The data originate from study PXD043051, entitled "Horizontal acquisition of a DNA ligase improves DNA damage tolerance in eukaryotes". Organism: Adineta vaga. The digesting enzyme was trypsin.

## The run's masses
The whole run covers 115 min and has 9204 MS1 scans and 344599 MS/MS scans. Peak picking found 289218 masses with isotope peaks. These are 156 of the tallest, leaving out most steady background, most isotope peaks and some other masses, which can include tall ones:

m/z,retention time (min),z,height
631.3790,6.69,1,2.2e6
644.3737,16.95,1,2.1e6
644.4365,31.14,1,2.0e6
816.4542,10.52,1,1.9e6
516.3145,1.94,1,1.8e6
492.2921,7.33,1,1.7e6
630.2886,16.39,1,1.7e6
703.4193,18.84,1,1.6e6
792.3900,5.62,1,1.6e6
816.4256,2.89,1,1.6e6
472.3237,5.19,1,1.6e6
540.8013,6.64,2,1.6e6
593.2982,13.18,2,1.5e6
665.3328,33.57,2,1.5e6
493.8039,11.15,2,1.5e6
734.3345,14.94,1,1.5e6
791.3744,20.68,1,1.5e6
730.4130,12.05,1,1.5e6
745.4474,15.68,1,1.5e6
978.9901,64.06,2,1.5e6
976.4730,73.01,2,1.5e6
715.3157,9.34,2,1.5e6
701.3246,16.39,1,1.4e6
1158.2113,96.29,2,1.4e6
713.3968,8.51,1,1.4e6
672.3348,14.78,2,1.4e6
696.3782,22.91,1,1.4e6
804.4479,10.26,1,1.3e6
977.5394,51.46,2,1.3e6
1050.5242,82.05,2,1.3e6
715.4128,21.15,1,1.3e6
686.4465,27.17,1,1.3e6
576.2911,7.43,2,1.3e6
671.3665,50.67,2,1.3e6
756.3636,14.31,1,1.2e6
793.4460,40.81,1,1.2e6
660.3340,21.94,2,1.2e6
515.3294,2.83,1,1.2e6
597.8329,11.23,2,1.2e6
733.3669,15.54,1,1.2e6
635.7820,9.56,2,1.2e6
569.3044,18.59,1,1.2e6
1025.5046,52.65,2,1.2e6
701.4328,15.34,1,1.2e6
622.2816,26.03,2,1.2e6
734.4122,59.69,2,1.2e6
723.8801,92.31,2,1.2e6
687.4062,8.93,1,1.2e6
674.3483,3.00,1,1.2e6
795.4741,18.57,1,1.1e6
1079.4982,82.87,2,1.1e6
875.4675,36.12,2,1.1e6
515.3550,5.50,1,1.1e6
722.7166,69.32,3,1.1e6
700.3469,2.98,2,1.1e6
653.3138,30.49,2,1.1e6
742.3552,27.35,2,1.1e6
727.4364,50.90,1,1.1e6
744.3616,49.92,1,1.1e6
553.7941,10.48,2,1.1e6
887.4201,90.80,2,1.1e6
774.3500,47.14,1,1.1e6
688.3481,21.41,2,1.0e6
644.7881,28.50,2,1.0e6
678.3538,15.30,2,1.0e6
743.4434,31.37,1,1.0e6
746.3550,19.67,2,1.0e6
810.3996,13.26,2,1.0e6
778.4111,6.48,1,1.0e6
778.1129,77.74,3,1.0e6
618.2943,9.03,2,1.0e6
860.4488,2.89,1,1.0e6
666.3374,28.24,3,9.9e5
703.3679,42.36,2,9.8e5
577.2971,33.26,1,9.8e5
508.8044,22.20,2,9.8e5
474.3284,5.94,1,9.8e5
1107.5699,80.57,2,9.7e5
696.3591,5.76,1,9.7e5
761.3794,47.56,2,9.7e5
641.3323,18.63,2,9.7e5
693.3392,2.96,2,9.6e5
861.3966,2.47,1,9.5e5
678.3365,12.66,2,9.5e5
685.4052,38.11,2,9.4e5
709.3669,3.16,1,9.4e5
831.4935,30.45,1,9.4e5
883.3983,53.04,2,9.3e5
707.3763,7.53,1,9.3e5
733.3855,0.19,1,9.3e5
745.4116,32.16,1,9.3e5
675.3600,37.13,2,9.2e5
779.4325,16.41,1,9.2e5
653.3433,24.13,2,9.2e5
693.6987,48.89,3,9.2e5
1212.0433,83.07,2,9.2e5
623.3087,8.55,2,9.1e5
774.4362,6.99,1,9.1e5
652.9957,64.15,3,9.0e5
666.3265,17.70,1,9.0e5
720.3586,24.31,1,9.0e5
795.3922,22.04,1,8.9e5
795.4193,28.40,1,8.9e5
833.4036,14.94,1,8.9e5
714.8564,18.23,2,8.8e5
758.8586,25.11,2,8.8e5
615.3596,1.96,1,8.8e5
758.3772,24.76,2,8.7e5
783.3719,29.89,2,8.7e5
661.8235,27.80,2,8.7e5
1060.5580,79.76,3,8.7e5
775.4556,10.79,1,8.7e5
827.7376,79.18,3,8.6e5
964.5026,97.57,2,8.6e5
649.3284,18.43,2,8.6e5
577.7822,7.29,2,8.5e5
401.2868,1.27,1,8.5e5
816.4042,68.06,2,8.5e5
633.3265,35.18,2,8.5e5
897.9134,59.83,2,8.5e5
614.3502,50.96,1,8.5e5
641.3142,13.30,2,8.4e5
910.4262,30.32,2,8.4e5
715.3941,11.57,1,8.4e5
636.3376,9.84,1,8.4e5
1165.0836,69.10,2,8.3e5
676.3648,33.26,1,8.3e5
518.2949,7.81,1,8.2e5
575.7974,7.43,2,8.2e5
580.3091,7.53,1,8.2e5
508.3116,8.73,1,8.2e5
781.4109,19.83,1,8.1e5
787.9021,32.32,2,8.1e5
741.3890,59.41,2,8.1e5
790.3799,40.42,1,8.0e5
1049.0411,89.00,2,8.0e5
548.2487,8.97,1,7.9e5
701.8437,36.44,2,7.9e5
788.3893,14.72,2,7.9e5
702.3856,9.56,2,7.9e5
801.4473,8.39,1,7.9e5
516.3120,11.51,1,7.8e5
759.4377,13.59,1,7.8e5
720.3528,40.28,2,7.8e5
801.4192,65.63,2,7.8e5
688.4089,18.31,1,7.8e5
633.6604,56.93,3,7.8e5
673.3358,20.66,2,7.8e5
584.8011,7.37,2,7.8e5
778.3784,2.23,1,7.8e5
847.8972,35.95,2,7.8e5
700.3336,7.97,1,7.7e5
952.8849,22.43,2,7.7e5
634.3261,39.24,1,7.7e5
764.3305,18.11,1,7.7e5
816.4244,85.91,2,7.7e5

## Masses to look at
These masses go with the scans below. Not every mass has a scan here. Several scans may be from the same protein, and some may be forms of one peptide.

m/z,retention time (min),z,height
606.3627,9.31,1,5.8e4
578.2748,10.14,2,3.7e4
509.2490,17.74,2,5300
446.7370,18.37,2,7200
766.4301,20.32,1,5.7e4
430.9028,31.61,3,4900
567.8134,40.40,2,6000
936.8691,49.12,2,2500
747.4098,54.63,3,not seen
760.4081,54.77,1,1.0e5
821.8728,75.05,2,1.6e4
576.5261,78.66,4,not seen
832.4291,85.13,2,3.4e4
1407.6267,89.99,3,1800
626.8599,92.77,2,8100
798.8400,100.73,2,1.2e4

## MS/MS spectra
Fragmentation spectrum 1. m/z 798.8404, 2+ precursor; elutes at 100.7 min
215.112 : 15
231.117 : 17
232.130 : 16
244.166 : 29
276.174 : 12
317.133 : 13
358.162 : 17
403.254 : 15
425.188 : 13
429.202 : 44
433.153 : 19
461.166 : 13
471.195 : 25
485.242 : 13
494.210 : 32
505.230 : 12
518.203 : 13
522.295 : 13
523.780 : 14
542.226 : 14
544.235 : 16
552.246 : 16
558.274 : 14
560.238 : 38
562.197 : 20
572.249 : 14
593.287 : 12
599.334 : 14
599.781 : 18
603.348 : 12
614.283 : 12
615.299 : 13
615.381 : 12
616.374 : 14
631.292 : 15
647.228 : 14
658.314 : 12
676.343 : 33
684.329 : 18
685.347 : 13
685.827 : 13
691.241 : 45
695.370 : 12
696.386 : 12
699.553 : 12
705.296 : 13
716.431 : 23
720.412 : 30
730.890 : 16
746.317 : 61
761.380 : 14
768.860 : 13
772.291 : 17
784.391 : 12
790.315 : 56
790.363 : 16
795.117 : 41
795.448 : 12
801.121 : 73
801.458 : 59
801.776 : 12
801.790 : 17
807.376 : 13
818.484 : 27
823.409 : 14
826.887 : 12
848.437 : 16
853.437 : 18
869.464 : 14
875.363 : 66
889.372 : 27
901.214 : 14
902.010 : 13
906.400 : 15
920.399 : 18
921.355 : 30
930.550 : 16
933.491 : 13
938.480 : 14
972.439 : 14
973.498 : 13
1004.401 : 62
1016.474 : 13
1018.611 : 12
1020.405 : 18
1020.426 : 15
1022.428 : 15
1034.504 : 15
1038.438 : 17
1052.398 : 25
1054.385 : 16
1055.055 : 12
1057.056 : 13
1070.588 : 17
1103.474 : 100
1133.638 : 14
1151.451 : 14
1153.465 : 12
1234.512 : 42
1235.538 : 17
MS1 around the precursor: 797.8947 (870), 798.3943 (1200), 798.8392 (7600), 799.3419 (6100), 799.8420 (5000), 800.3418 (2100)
Fragment matches: no ion series assigned
Match: none found

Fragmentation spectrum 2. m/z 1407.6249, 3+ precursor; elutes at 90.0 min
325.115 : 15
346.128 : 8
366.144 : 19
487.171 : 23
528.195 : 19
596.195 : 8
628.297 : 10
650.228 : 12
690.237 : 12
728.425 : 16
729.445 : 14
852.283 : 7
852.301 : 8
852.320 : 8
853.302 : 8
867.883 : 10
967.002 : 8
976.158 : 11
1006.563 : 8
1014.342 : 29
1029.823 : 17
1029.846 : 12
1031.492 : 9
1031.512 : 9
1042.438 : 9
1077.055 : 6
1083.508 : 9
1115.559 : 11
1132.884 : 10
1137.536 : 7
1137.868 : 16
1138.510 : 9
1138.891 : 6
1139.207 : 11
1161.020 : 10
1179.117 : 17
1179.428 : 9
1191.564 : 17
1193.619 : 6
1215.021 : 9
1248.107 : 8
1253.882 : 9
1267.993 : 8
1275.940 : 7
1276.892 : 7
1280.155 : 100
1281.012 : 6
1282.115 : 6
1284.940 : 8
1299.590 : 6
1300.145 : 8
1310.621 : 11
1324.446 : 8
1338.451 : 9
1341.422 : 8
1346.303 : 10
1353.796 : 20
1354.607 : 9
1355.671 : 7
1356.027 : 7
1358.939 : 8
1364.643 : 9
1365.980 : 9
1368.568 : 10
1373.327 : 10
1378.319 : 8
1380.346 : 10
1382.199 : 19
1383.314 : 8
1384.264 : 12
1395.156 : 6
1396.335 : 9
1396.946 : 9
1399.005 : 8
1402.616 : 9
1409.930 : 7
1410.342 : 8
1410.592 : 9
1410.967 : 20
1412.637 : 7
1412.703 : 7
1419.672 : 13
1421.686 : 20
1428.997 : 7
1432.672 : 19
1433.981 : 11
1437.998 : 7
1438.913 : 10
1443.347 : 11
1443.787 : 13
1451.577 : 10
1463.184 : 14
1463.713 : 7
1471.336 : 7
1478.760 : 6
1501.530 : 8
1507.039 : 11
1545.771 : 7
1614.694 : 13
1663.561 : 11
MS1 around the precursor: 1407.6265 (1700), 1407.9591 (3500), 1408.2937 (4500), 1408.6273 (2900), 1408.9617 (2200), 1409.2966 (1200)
Fragment matches: no ion series assigned
Match: unassigned

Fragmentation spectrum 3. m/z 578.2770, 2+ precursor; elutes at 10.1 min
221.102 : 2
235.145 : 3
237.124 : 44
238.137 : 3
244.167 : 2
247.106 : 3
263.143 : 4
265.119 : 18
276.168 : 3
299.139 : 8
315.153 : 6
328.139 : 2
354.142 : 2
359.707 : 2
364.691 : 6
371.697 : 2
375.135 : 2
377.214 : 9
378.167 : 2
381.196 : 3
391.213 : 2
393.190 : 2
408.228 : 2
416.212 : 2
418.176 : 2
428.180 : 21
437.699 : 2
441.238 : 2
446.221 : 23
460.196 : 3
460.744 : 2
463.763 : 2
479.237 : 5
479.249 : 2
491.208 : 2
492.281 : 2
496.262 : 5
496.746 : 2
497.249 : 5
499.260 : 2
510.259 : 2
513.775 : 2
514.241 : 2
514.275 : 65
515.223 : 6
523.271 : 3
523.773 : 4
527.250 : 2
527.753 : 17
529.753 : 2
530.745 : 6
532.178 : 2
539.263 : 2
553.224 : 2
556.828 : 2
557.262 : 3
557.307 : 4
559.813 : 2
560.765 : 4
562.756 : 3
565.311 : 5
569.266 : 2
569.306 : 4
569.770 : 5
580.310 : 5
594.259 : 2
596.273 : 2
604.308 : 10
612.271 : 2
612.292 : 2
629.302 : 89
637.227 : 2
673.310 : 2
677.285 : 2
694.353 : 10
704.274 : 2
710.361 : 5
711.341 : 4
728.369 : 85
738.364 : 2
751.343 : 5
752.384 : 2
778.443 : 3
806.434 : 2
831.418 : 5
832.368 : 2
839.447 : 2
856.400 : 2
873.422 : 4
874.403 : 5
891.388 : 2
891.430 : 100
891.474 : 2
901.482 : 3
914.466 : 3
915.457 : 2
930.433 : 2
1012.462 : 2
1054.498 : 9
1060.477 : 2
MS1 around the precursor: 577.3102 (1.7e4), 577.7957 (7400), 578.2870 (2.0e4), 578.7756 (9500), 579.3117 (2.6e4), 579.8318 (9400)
Fragment matches: a2 237.124; b2-H2O 247.106; b2 265.119; y2 276.168; y5²⁺ 315.153; int(DHT) 354.142; y6²⁺ 364.691; y3 377.214; int(YVD) 378.167; b3 428.180; y7²⁺ 446.221; y4-H2O 496.262; y4-NH3 497.249; a4 499.260; y4 514.275; int(YVDH) 515.223; b4 527.250; y8²⁺ 527.753; p-H2O²⁺ 569.266; p-NH3²⁺ 569.770; y5-NH3 612.271; y5 629.302; y6-H2O 710.361; y6-NH3 711.341; y6 728.369; y7-H2O 873.422; y7-NH3 874.403; y7 891.430; y8 1054.498
Match: TYYVDHTTR
Confidence: secure

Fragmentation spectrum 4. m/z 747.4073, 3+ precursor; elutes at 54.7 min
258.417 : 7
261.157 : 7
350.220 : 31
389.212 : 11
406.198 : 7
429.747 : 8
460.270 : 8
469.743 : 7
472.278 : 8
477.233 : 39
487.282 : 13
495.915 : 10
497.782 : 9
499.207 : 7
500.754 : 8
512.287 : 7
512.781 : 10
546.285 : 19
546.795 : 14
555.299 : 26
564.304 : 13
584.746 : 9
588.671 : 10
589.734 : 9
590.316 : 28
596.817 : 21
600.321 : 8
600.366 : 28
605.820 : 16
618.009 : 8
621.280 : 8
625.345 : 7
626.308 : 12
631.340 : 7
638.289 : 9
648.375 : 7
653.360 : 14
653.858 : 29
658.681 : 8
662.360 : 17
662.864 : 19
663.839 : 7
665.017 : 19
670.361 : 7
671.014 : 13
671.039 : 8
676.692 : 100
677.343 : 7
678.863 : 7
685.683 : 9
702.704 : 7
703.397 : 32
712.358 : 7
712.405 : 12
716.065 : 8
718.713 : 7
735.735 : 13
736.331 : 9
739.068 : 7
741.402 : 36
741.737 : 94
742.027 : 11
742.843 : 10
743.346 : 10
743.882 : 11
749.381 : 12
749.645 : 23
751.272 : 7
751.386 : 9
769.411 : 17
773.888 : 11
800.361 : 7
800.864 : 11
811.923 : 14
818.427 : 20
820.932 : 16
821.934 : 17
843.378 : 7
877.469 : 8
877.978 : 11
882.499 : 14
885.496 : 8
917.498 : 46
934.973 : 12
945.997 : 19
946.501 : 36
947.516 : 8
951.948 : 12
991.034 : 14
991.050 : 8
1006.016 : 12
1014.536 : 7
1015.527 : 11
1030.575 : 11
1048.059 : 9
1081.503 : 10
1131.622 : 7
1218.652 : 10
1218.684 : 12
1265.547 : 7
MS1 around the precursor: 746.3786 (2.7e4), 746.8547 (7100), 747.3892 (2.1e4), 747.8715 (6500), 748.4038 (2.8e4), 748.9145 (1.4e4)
Fragment matches: y2 261.157; b3 350.220; y4 477.233; b4 487.282; b10-H2O²⁺ 546.285; b10²⁺ 555.299; y5 590.316; b11-H2O²⁺ 596.817; b5 600.366; b11²⁺ 605.820; b12-H2O²⁺ 653.360; b12²⁺ 662.360; b12²⁺+i 662.864; y18³⁺ 676.692; y6 703.397; p-H2O³⁺ 741.402; p-NH3³⁺ 741.737; b14²⁺ 769.411; y15-H2O²⁺ 811.923; y7 818.427; y15²⁺ 820.932; y16²⁺ 877.469; y16²⁺+i 877.978; b16²⁺ 882.499; b8 885.496; y8 917.498; y17²⁺ 945.997; y17²⁺+i 946.501; y18-NH3²⁺ 1006.016; y18²⁺ 1014.536; y9 1030.575; y10 1131.622; y11 1218.652
Match: VIHHLPSTHSTIVDLLTDNK
Confidence: secure

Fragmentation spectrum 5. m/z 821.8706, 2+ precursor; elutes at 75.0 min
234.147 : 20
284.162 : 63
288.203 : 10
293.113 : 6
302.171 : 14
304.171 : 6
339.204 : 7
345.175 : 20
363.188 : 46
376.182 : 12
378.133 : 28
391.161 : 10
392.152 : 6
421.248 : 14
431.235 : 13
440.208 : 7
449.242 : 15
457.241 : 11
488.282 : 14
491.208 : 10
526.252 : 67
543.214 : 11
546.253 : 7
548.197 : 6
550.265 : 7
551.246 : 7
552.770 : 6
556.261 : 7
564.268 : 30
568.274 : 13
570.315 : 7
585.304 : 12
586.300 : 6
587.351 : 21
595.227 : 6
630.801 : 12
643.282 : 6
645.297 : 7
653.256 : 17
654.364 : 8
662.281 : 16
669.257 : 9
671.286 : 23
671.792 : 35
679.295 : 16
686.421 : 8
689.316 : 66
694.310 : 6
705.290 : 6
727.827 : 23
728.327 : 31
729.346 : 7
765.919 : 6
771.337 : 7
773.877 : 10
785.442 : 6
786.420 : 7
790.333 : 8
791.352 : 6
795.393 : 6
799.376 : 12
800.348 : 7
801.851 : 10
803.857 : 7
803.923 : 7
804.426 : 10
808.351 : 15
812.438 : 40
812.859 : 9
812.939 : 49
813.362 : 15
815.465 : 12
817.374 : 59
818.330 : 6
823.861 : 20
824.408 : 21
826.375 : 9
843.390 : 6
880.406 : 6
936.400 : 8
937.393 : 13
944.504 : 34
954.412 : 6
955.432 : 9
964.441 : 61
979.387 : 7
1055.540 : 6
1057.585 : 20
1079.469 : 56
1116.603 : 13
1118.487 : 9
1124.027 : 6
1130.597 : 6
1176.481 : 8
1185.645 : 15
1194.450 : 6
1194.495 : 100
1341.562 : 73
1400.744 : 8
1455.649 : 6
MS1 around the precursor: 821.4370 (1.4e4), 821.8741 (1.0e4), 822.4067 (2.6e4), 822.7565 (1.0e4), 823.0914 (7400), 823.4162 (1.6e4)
Fragment matches: y2 234.147; b3-H2O 284.162; int(YE) 293.113; b3 302.171; y3-H2O 345.175; y3 363.188; int(FDD) 378.133; int(DFQ) 391.161; a4 421.248; b4 449.242; y4 526.252; b5-H2O 546.253; b5 564.268; y10-H2O²⁺ 662.281; y10²⁺ 671.286; y10²⁺+i 671.792; b6 679.295; y5 689.316; y11²⁺ 727.827; y11²⁺+i 728.327; y12²⁺ 771.337; y6-NH3 800.348; b7-H2O 808.351; p-H2O²⁺ 812.859; p-NH3²⁺ 813.362; y6 817.374; b8-NH3 937.393; y7 964.441; y8 1079.469; y9-H2O 1176.481; y9 1194.495; y10 1341.562
Match: TSIFDDFQYYESK
Confidence: secure

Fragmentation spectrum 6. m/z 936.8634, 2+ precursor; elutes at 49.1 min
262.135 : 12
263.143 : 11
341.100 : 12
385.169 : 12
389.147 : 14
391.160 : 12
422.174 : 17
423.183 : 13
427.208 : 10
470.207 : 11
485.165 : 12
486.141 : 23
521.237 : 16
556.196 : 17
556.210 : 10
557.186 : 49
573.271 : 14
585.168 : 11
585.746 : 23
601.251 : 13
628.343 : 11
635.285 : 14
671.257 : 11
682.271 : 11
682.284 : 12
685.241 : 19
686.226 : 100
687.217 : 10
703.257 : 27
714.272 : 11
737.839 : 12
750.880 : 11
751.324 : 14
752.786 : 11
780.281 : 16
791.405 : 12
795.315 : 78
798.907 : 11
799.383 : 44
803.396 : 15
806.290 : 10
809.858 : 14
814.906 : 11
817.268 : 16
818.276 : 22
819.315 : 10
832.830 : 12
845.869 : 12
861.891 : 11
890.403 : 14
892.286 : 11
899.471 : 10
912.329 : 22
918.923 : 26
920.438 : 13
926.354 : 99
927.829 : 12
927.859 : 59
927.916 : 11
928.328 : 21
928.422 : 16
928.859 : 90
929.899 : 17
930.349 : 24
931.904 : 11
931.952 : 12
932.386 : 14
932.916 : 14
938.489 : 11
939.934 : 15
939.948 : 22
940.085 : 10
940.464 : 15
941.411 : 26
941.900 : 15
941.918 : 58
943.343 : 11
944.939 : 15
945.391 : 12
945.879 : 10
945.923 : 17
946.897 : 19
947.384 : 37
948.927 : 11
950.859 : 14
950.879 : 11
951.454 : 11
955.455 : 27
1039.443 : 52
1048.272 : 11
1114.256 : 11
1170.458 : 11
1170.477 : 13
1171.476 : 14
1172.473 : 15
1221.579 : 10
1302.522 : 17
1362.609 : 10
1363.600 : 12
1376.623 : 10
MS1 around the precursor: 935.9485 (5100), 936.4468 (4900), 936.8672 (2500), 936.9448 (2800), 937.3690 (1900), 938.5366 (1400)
Fragment matches: y3 422.174; b5-H2O 485.165; y4 521.237; b6-H2O 556.196; b6-NH3 557.186; y9²⁺ 585.746; y5 635.285; b7-H2O 685.241; b7-NH3 686.226; b7 703.257; y6 795.315; b8-NH3 817.268; y7 926.354; p-H2O²⁺ 927.859; b9-NH3 930.349; b9 947.384; y8 1039.443; y9 1170.477; y9+i 1171.476; y9+2i 1172.473
Match: QSGDDAEMIMC[Carbamidomethyl]NVC[Carbamidomethyl]DK
Confidence: secure

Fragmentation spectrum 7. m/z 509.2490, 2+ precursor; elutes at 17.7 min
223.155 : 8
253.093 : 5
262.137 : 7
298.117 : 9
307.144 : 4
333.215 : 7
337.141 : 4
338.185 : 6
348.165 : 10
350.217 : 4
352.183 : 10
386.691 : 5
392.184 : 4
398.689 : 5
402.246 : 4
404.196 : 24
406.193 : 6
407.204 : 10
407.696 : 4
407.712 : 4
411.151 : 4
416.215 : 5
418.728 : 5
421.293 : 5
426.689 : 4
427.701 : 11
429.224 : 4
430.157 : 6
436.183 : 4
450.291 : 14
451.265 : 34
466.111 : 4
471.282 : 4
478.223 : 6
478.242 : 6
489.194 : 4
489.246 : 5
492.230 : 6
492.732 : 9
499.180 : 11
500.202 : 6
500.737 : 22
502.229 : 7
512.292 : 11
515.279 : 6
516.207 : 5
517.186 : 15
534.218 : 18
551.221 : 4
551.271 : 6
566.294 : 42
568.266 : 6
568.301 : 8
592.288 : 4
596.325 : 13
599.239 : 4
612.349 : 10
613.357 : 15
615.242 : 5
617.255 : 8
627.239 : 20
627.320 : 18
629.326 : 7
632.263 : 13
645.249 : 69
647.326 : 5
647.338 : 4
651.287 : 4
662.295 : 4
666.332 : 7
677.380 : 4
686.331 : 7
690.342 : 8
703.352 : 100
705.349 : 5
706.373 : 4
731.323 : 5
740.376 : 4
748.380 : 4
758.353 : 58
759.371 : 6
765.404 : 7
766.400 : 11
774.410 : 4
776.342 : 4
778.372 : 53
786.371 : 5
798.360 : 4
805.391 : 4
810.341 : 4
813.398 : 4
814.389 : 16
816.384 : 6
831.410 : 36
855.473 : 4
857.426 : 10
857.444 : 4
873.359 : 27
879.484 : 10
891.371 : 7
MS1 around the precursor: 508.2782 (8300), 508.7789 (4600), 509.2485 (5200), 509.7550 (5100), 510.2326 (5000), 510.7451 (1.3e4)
Fragment matches: b2-NH3 298.117; y2 338.185; y5²⁺ 352.183; int(DLY) 392.184; y6-H2O²⁺ 407.204; y6-NH3²⁺ 407.696; y6²⁺ 416.215; y3 451.265; p-NH3²⁺ 500.737; y4 566.294; b5-H2O 662.295; y5-NH3 686.331; y5 703.352; y6-H2O 813.398; y6-NH3 814.389; y6 831.410
Match: WQHDLYR
Confidence: favoured

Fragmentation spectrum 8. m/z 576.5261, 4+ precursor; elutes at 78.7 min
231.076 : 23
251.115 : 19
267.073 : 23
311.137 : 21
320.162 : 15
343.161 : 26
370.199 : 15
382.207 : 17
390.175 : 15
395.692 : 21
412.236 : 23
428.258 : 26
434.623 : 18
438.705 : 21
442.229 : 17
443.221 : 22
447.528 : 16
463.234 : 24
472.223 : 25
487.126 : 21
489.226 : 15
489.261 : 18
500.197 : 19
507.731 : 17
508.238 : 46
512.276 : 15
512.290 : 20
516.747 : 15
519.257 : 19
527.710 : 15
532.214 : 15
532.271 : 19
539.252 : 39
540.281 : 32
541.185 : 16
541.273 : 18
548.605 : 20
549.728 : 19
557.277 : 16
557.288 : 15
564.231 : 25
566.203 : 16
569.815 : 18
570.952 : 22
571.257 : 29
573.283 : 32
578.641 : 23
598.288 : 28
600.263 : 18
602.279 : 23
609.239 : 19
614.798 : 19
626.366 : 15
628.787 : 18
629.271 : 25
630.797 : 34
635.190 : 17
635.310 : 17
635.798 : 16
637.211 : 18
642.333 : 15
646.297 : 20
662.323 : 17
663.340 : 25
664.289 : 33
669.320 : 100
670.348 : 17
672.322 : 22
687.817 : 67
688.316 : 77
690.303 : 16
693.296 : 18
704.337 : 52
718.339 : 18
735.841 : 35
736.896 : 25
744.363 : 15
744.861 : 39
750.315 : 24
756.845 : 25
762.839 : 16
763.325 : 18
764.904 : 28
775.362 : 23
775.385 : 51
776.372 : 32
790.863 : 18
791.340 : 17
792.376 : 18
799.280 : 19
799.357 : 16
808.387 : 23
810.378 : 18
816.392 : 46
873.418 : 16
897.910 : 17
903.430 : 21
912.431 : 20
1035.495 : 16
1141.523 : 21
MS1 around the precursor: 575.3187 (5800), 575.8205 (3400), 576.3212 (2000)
Fragment matches: int(LND) 343.161; int(LEQA) 442.229; y8-H2O²⁺ 443.221; y9-H2O²⁺ 507.731; y9-NH3²⁺ 508.238; y9²⁺ 516.747; y5-H2O 539.252; y5 557.277; y10²⁺ 573.283; y11²⁺ 630.797; y12²⁺ 687.817; y12²⁺+i 688.316; y6 704.337; y13-NH3²⁺ 735.841; y13²⁺ 744.363; y7 775.362; y14-NH3²⁺ 792.376; b8-NH3 799.357; b8 816.392; y8 903.430; b19²⁺ 1035.495; b11-NH3 1141.523
Match: VNAMSAELLNDLEQAFDHASK
Confidence: probable

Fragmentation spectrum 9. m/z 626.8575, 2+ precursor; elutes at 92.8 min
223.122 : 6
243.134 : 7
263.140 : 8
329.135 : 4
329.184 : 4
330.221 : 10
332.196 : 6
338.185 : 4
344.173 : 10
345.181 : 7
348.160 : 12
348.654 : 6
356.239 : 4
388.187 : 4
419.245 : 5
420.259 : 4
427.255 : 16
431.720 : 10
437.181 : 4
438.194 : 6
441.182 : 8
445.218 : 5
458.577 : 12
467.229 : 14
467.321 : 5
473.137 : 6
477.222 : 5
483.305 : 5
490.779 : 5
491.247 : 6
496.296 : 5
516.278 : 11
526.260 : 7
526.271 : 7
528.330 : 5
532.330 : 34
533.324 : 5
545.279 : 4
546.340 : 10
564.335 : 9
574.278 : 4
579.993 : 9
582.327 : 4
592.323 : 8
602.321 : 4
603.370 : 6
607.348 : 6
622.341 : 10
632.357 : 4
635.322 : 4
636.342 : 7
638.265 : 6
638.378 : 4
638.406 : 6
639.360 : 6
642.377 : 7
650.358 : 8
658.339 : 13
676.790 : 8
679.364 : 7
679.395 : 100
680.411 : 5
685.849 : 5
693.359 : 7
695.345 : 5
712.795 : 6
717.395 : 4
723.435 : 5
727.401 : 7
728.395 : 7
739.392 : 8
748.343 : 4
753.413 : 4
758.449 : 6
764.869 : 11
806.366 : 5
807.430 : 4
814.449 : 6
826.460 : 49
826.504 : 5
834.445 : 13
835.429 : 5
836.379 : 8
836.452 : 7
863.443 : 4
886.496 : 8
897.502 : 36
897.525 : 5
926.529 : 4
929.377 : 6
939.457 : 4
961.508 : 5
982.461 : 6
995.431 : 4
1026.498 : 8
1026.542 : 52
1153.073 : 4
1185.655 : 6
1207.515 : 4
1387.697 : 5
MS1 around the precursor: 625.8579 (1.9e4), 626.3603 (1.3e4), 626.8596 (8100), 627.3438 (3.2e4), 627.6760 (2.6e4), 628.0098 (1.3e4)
Fragment matches: y2 263.140; int(EAF) 348.160; y3 419.245; b4 427.255; y4 532.330; int(FFIR) 564.335; y5 679.395; y6 826.460; y7 897.502; y8 1026.542
Match: LLEAFFIRPF
Confidence: secure

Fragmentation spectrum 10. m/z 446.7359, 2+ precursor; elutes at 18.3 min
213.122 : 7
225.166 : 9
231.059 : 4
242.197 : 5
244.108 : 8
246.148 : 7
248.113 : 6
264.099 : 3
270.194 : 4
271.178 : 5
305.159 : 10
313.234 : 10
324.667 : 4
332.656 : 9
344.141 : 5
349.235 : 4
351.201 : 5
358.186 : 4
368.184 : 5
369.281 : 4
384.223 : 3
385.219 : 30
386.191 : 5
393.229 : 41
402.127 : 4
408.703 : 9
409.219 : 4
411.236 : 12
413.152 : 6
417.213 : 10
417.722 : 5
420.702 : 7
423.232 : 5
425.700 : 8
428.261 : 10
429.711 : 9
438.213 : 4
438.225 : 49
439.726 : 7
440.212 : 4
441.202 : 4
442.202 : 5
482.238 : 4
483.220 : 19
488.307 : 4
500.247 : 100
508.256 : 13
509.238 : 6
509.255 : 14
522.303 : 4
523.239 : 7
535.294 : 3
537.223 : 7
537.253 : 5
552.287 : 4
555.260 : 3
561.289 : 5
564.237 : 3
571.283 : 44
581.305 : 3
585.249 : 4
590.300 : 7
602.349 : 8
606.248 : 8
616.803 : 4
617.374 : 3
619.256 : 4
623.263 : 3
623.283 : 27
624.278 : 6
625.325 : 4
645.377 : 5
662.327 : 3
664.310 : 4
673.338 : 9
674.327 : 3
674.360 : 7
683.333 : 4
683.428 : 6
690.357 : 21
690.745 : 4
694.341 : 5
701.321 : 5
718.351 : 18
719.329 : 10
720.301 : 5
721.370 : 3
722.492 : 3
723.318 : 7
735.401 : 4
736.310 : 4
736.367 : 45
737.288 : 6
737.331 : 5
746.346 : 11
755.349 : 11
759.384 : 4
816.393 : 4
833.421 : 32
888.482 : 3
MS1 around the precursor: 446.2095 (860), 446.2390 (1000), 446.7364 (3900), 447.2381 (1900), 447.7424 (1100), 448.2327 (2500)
Fragment matches: a2 242.197; b2 270.194; y2-NH3 305.159; b3 385.219; y3 393.229; p-NH3²⁺ 438.225; b4-H2O 482.238; b4-NH3 483.220; b4 500.247; y4 508.256; b5 571.283; y5-NH3 606.248; y5 623.283; a6 690.357; b6-NH3 701.321; b6 718.351; y6-NH3 719.329; y6 736.367
Match: RLDDAFR
Confidence: secure

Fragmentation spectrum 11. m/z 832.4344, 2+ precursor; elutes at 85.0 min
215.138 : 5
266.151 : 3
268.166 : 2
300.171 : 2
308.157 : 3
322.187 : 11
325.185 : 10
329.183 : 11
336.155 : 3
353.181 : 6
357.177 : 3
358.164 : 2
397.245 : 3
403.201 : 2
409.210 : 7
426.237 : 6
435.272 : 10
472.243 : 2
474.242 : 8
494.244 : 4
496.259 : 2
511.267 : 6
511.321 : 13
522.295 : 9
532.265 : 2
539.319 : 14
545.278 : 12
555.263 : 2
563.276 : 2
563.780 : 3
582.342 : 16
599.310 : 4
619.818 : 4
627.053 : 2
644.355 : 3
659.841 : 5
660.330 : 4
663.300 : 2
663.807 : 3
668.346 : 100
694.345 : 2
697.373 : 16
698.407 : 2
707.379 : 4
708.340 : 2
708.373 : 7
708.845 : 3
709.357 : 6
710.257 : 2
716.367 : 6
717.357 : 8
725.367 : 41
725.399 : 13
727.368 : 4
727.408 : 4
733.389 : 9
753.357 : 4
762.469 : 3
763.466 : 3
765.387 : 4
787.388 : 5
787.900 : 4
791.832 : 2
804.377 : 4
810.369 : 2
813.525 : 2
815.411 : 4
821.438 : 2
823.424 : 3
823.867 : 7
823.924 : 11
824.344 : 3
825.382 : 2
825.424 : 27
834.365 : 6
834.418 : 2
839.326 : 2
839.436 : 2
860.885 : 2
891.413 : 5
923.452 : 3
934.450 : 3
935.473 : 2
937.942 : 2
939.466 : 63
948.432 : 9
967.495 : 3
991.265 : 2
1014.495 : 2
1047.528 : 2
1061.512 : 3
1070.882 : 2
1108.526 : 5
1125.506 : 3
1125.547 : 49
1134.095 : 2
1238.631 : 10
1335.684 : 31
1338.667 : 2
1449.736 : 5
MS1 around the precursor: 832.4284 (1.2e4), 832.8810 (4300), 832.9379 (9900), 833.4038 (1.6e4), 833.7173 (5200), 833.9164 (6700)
Fragment matches: b2 215.138; int(LW) 300.171; y2 322.187; int(LNP) 325.185; b3 329.183; b4-NH3 409.210; b4 426.237; y3 435.272; int(NPLW) 511.267; a5 511.321; b5-NH3 522.295; b5 539.319; y8²⁺ 563.276; y8²⁺+i 563.780; y4 582.342; y9²⁺ 619.818; y10²⁺ 668.346; y5 697.373; b6-H2O 707.379; b6-NH3 708.373; y11-H2O²⁺ 716.367; y11²⁺ 725.367; b6 725.399; b7-H2O 821.438; p-H2O²⁺ 823.424; p-NH3²⁺ 823.924; y6 825.424; b7 839.436; y7 939.466; b8 967.495; y8-NH3 1108.526; y8 1125.547; y9 1238.631; y10 1335.684; y11 1449.736
Match: TLNPLWNQDFIFR
Confidence: secure

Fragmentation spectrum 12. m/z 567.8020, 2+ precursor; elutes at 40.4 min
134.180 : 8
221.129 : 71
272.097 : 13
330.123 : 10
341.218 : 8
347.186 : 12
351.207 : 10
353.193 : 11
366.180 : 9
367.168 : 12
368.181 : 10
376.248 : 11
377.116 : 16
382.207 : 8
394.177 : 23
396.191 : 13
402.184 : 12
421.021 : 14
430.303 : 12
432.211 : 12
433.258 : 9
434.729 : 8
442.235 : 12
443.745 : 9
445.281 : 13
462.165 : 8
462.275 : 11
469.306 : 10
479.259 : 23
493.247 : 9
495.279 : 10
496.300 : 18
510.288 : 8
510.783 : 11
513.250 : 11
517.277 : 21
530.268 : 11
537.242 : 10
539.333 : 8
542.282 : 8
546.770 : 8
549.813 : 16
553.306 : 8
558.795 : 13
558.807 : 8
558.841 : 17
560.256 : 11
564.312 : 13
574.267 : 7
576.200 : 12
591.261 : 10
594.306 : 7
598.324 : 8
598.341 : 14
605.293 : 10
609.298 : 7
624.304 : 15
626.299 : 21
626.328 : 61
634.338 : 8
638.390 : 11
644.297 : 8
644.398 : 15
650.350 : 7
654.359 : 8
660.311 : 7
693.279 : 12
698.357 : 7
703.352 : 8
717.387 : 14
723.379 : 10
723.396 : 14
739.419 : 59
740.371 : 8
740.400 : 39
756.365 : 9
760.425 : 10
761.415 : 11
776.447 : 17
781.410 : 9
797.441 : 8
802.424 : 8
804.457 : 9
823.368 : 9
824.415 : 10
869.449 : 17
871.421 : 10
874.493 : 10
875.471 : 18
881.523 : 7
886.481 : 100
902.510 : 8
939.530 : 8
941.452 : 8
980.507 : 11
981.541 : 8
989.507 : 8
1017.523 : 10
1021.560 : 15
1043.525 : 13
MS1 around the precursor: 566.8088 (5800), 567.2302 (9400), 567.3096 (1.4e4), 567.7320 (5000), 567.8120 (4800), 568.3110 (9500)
Fragment matches: a2 221.129; int(IDH) 366.180; b3 396.191; y7²⁺ 443.745; int(FIDH) 513.250; y8²⁺ 517.277; p-H2O²⁺ 558.795; y5-NH3 609.298; b5 624.304; y5 626.328; y6 739.419; y7-NH3 869.449; y7 886.481
Match: TFFIDHINK
Confidence: probable

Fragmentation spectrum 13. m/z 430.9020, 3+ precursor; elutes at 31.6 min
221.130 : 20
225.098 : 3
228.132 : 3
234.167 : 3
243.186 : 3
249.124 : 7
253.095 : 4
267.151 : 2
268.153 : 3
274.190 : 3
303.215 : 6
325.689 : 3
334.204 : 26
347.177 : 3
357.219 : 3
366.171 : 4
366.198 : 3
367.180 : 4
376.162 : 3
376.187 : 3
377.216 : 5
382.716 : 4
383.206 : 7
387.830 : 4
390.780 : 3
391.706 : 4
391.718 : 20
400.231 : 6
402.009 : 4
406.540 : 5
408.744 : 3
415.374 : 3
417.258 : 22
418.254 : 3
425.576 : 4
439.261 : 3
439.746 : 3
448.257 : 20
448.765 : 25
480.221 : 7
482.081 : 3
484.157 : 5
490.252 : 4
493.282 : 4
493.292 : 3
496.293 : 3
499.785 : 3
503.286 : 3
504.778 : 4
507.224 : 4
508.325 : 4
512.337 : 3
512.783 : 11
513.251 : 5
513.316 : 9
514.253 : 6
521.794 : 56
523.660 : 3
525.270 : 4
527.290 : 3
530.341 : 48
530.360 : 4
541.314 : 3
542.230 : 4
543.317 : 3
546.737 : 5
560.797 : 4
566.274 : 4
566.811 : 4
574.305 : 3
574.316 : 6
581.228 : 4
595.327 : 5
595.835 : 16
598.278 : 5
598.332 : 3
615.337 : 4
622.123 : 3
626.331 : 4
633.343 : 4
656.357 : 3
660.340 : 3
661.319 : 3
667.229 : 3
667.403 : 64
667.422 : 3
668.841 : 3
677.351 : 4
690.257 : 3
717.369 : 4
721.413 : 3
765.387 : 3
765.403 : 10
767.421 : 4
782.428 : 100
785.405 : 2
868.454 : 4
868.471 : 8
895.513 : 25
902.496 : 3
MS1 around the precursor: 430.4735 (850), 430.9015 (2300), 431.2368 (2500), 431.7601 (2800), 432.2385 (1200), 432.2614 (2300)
Against scan 12, the neutral mass is about 156.09 Da heavier. Shifted by that mass, divided by the ion's charge: scan 12's y5 to 782.428 (y6 here), y6 to 895.513 (y7 here), y7²⁺ to 521.794 (y8²⁺ here), y8²⁺ to 595.327 (y9²⁺ here).
Fragment matches: a2 221.130; int(DH-CO) 225.098; int(IN) 228.132; b2 249.124; int(DH) 253.095; y2 303.215; y5-NH3²⁺ 325.689; y5²⁺ 334.204; int(FID) 376.187; y6-H2O²⁺ 382.716; y6-NH3²⁺ 383.206; y6²⁺ 391.718; y3-NH3 400.231; y3 417.258; y7-NH3²⁺ 439.746; y7²⁺ 448.257; int(DHIN) 480.221; int(HINK) 493.292; y8-H2O²⁺ 512.783; y4-NH3 513.316; y8²⁺ 521.794; y4 530.341; y9²⁺ 595.327; y5 667.403; y6-NH3 765.403; y6 782.428; y7 895.513
Match: TFFIDHINKR
Confidence: secure

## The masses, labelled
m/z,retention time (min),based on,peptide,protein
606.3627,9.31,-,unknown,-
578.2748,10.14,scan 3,TYYVDHTTR,E3 ubiquitin-protein ligase (A0A815RQY5)
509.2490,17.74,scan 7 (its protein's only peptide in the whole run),WQHDLYR (uncertain),"Btz domain-containing protein (A0A815BC74), if the peptide is right (rests on one peptide)"
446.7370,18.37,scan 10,RLDDAFR,YTH domain-containing protein (A0A814GT20)
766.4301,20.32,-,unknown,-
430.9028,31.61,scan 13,TFFIDHINKR,a variant or close relative of E3 ubiquitin-protein ligase (A0A815RQY5)
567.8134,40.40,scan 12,TFFIDHINK,a variant or close relative of E3 ubiquitin-protein ligase (A0A815RQY5)
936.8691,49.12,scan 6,QSGDDAEMIMC[Carbamidomethyl]NVC[Carbamidomethyl]DK,Uncharacterized protein (A0A813NH24)
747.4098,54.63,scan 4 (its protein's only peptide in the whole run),VIHHLPSTHSTIVDLLTDNK,WD repeat-containing protein 89 (A0A813XAX5) (rests on one peptide)
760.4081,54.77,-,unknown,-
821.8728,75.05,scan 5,TSIFDDFQYYESK,YTH domain-containing protein (A0A814GT20)
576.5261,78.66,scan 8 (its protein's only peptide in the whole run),VNAMSAELLNDLEQAFDHASK,Uncharacterized protein (A0A813SJL6) (rests on one peptide)
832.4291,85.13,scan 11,TLNPLWNQDFIFR,a variant or close relative of E3 ubiquitin-protein ligase (A0A815RQY5)
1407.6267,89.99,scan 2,unknown,-
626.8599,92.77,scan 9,LLEAFFIRPF,E3 ubiquitin-protein ligase (A0A815RQY5)
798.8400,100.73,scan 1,unknown,-

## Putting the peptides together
- Scans 3, 9, 11, 12 and 13: 5 peptides of E3 ubiquitin-protein ligase (EDS130_LOCUS11994, A0A815RQY5, Adineta ricciae) or of its close relatives.
- Scans 5 and 10: 2 peptides of YTH domain-containing protein (EDS130_LOCUS14859, A0A814GT20, Adineta ricciae). These scans cover residues 511-517 and 622-634 of its 701 residues.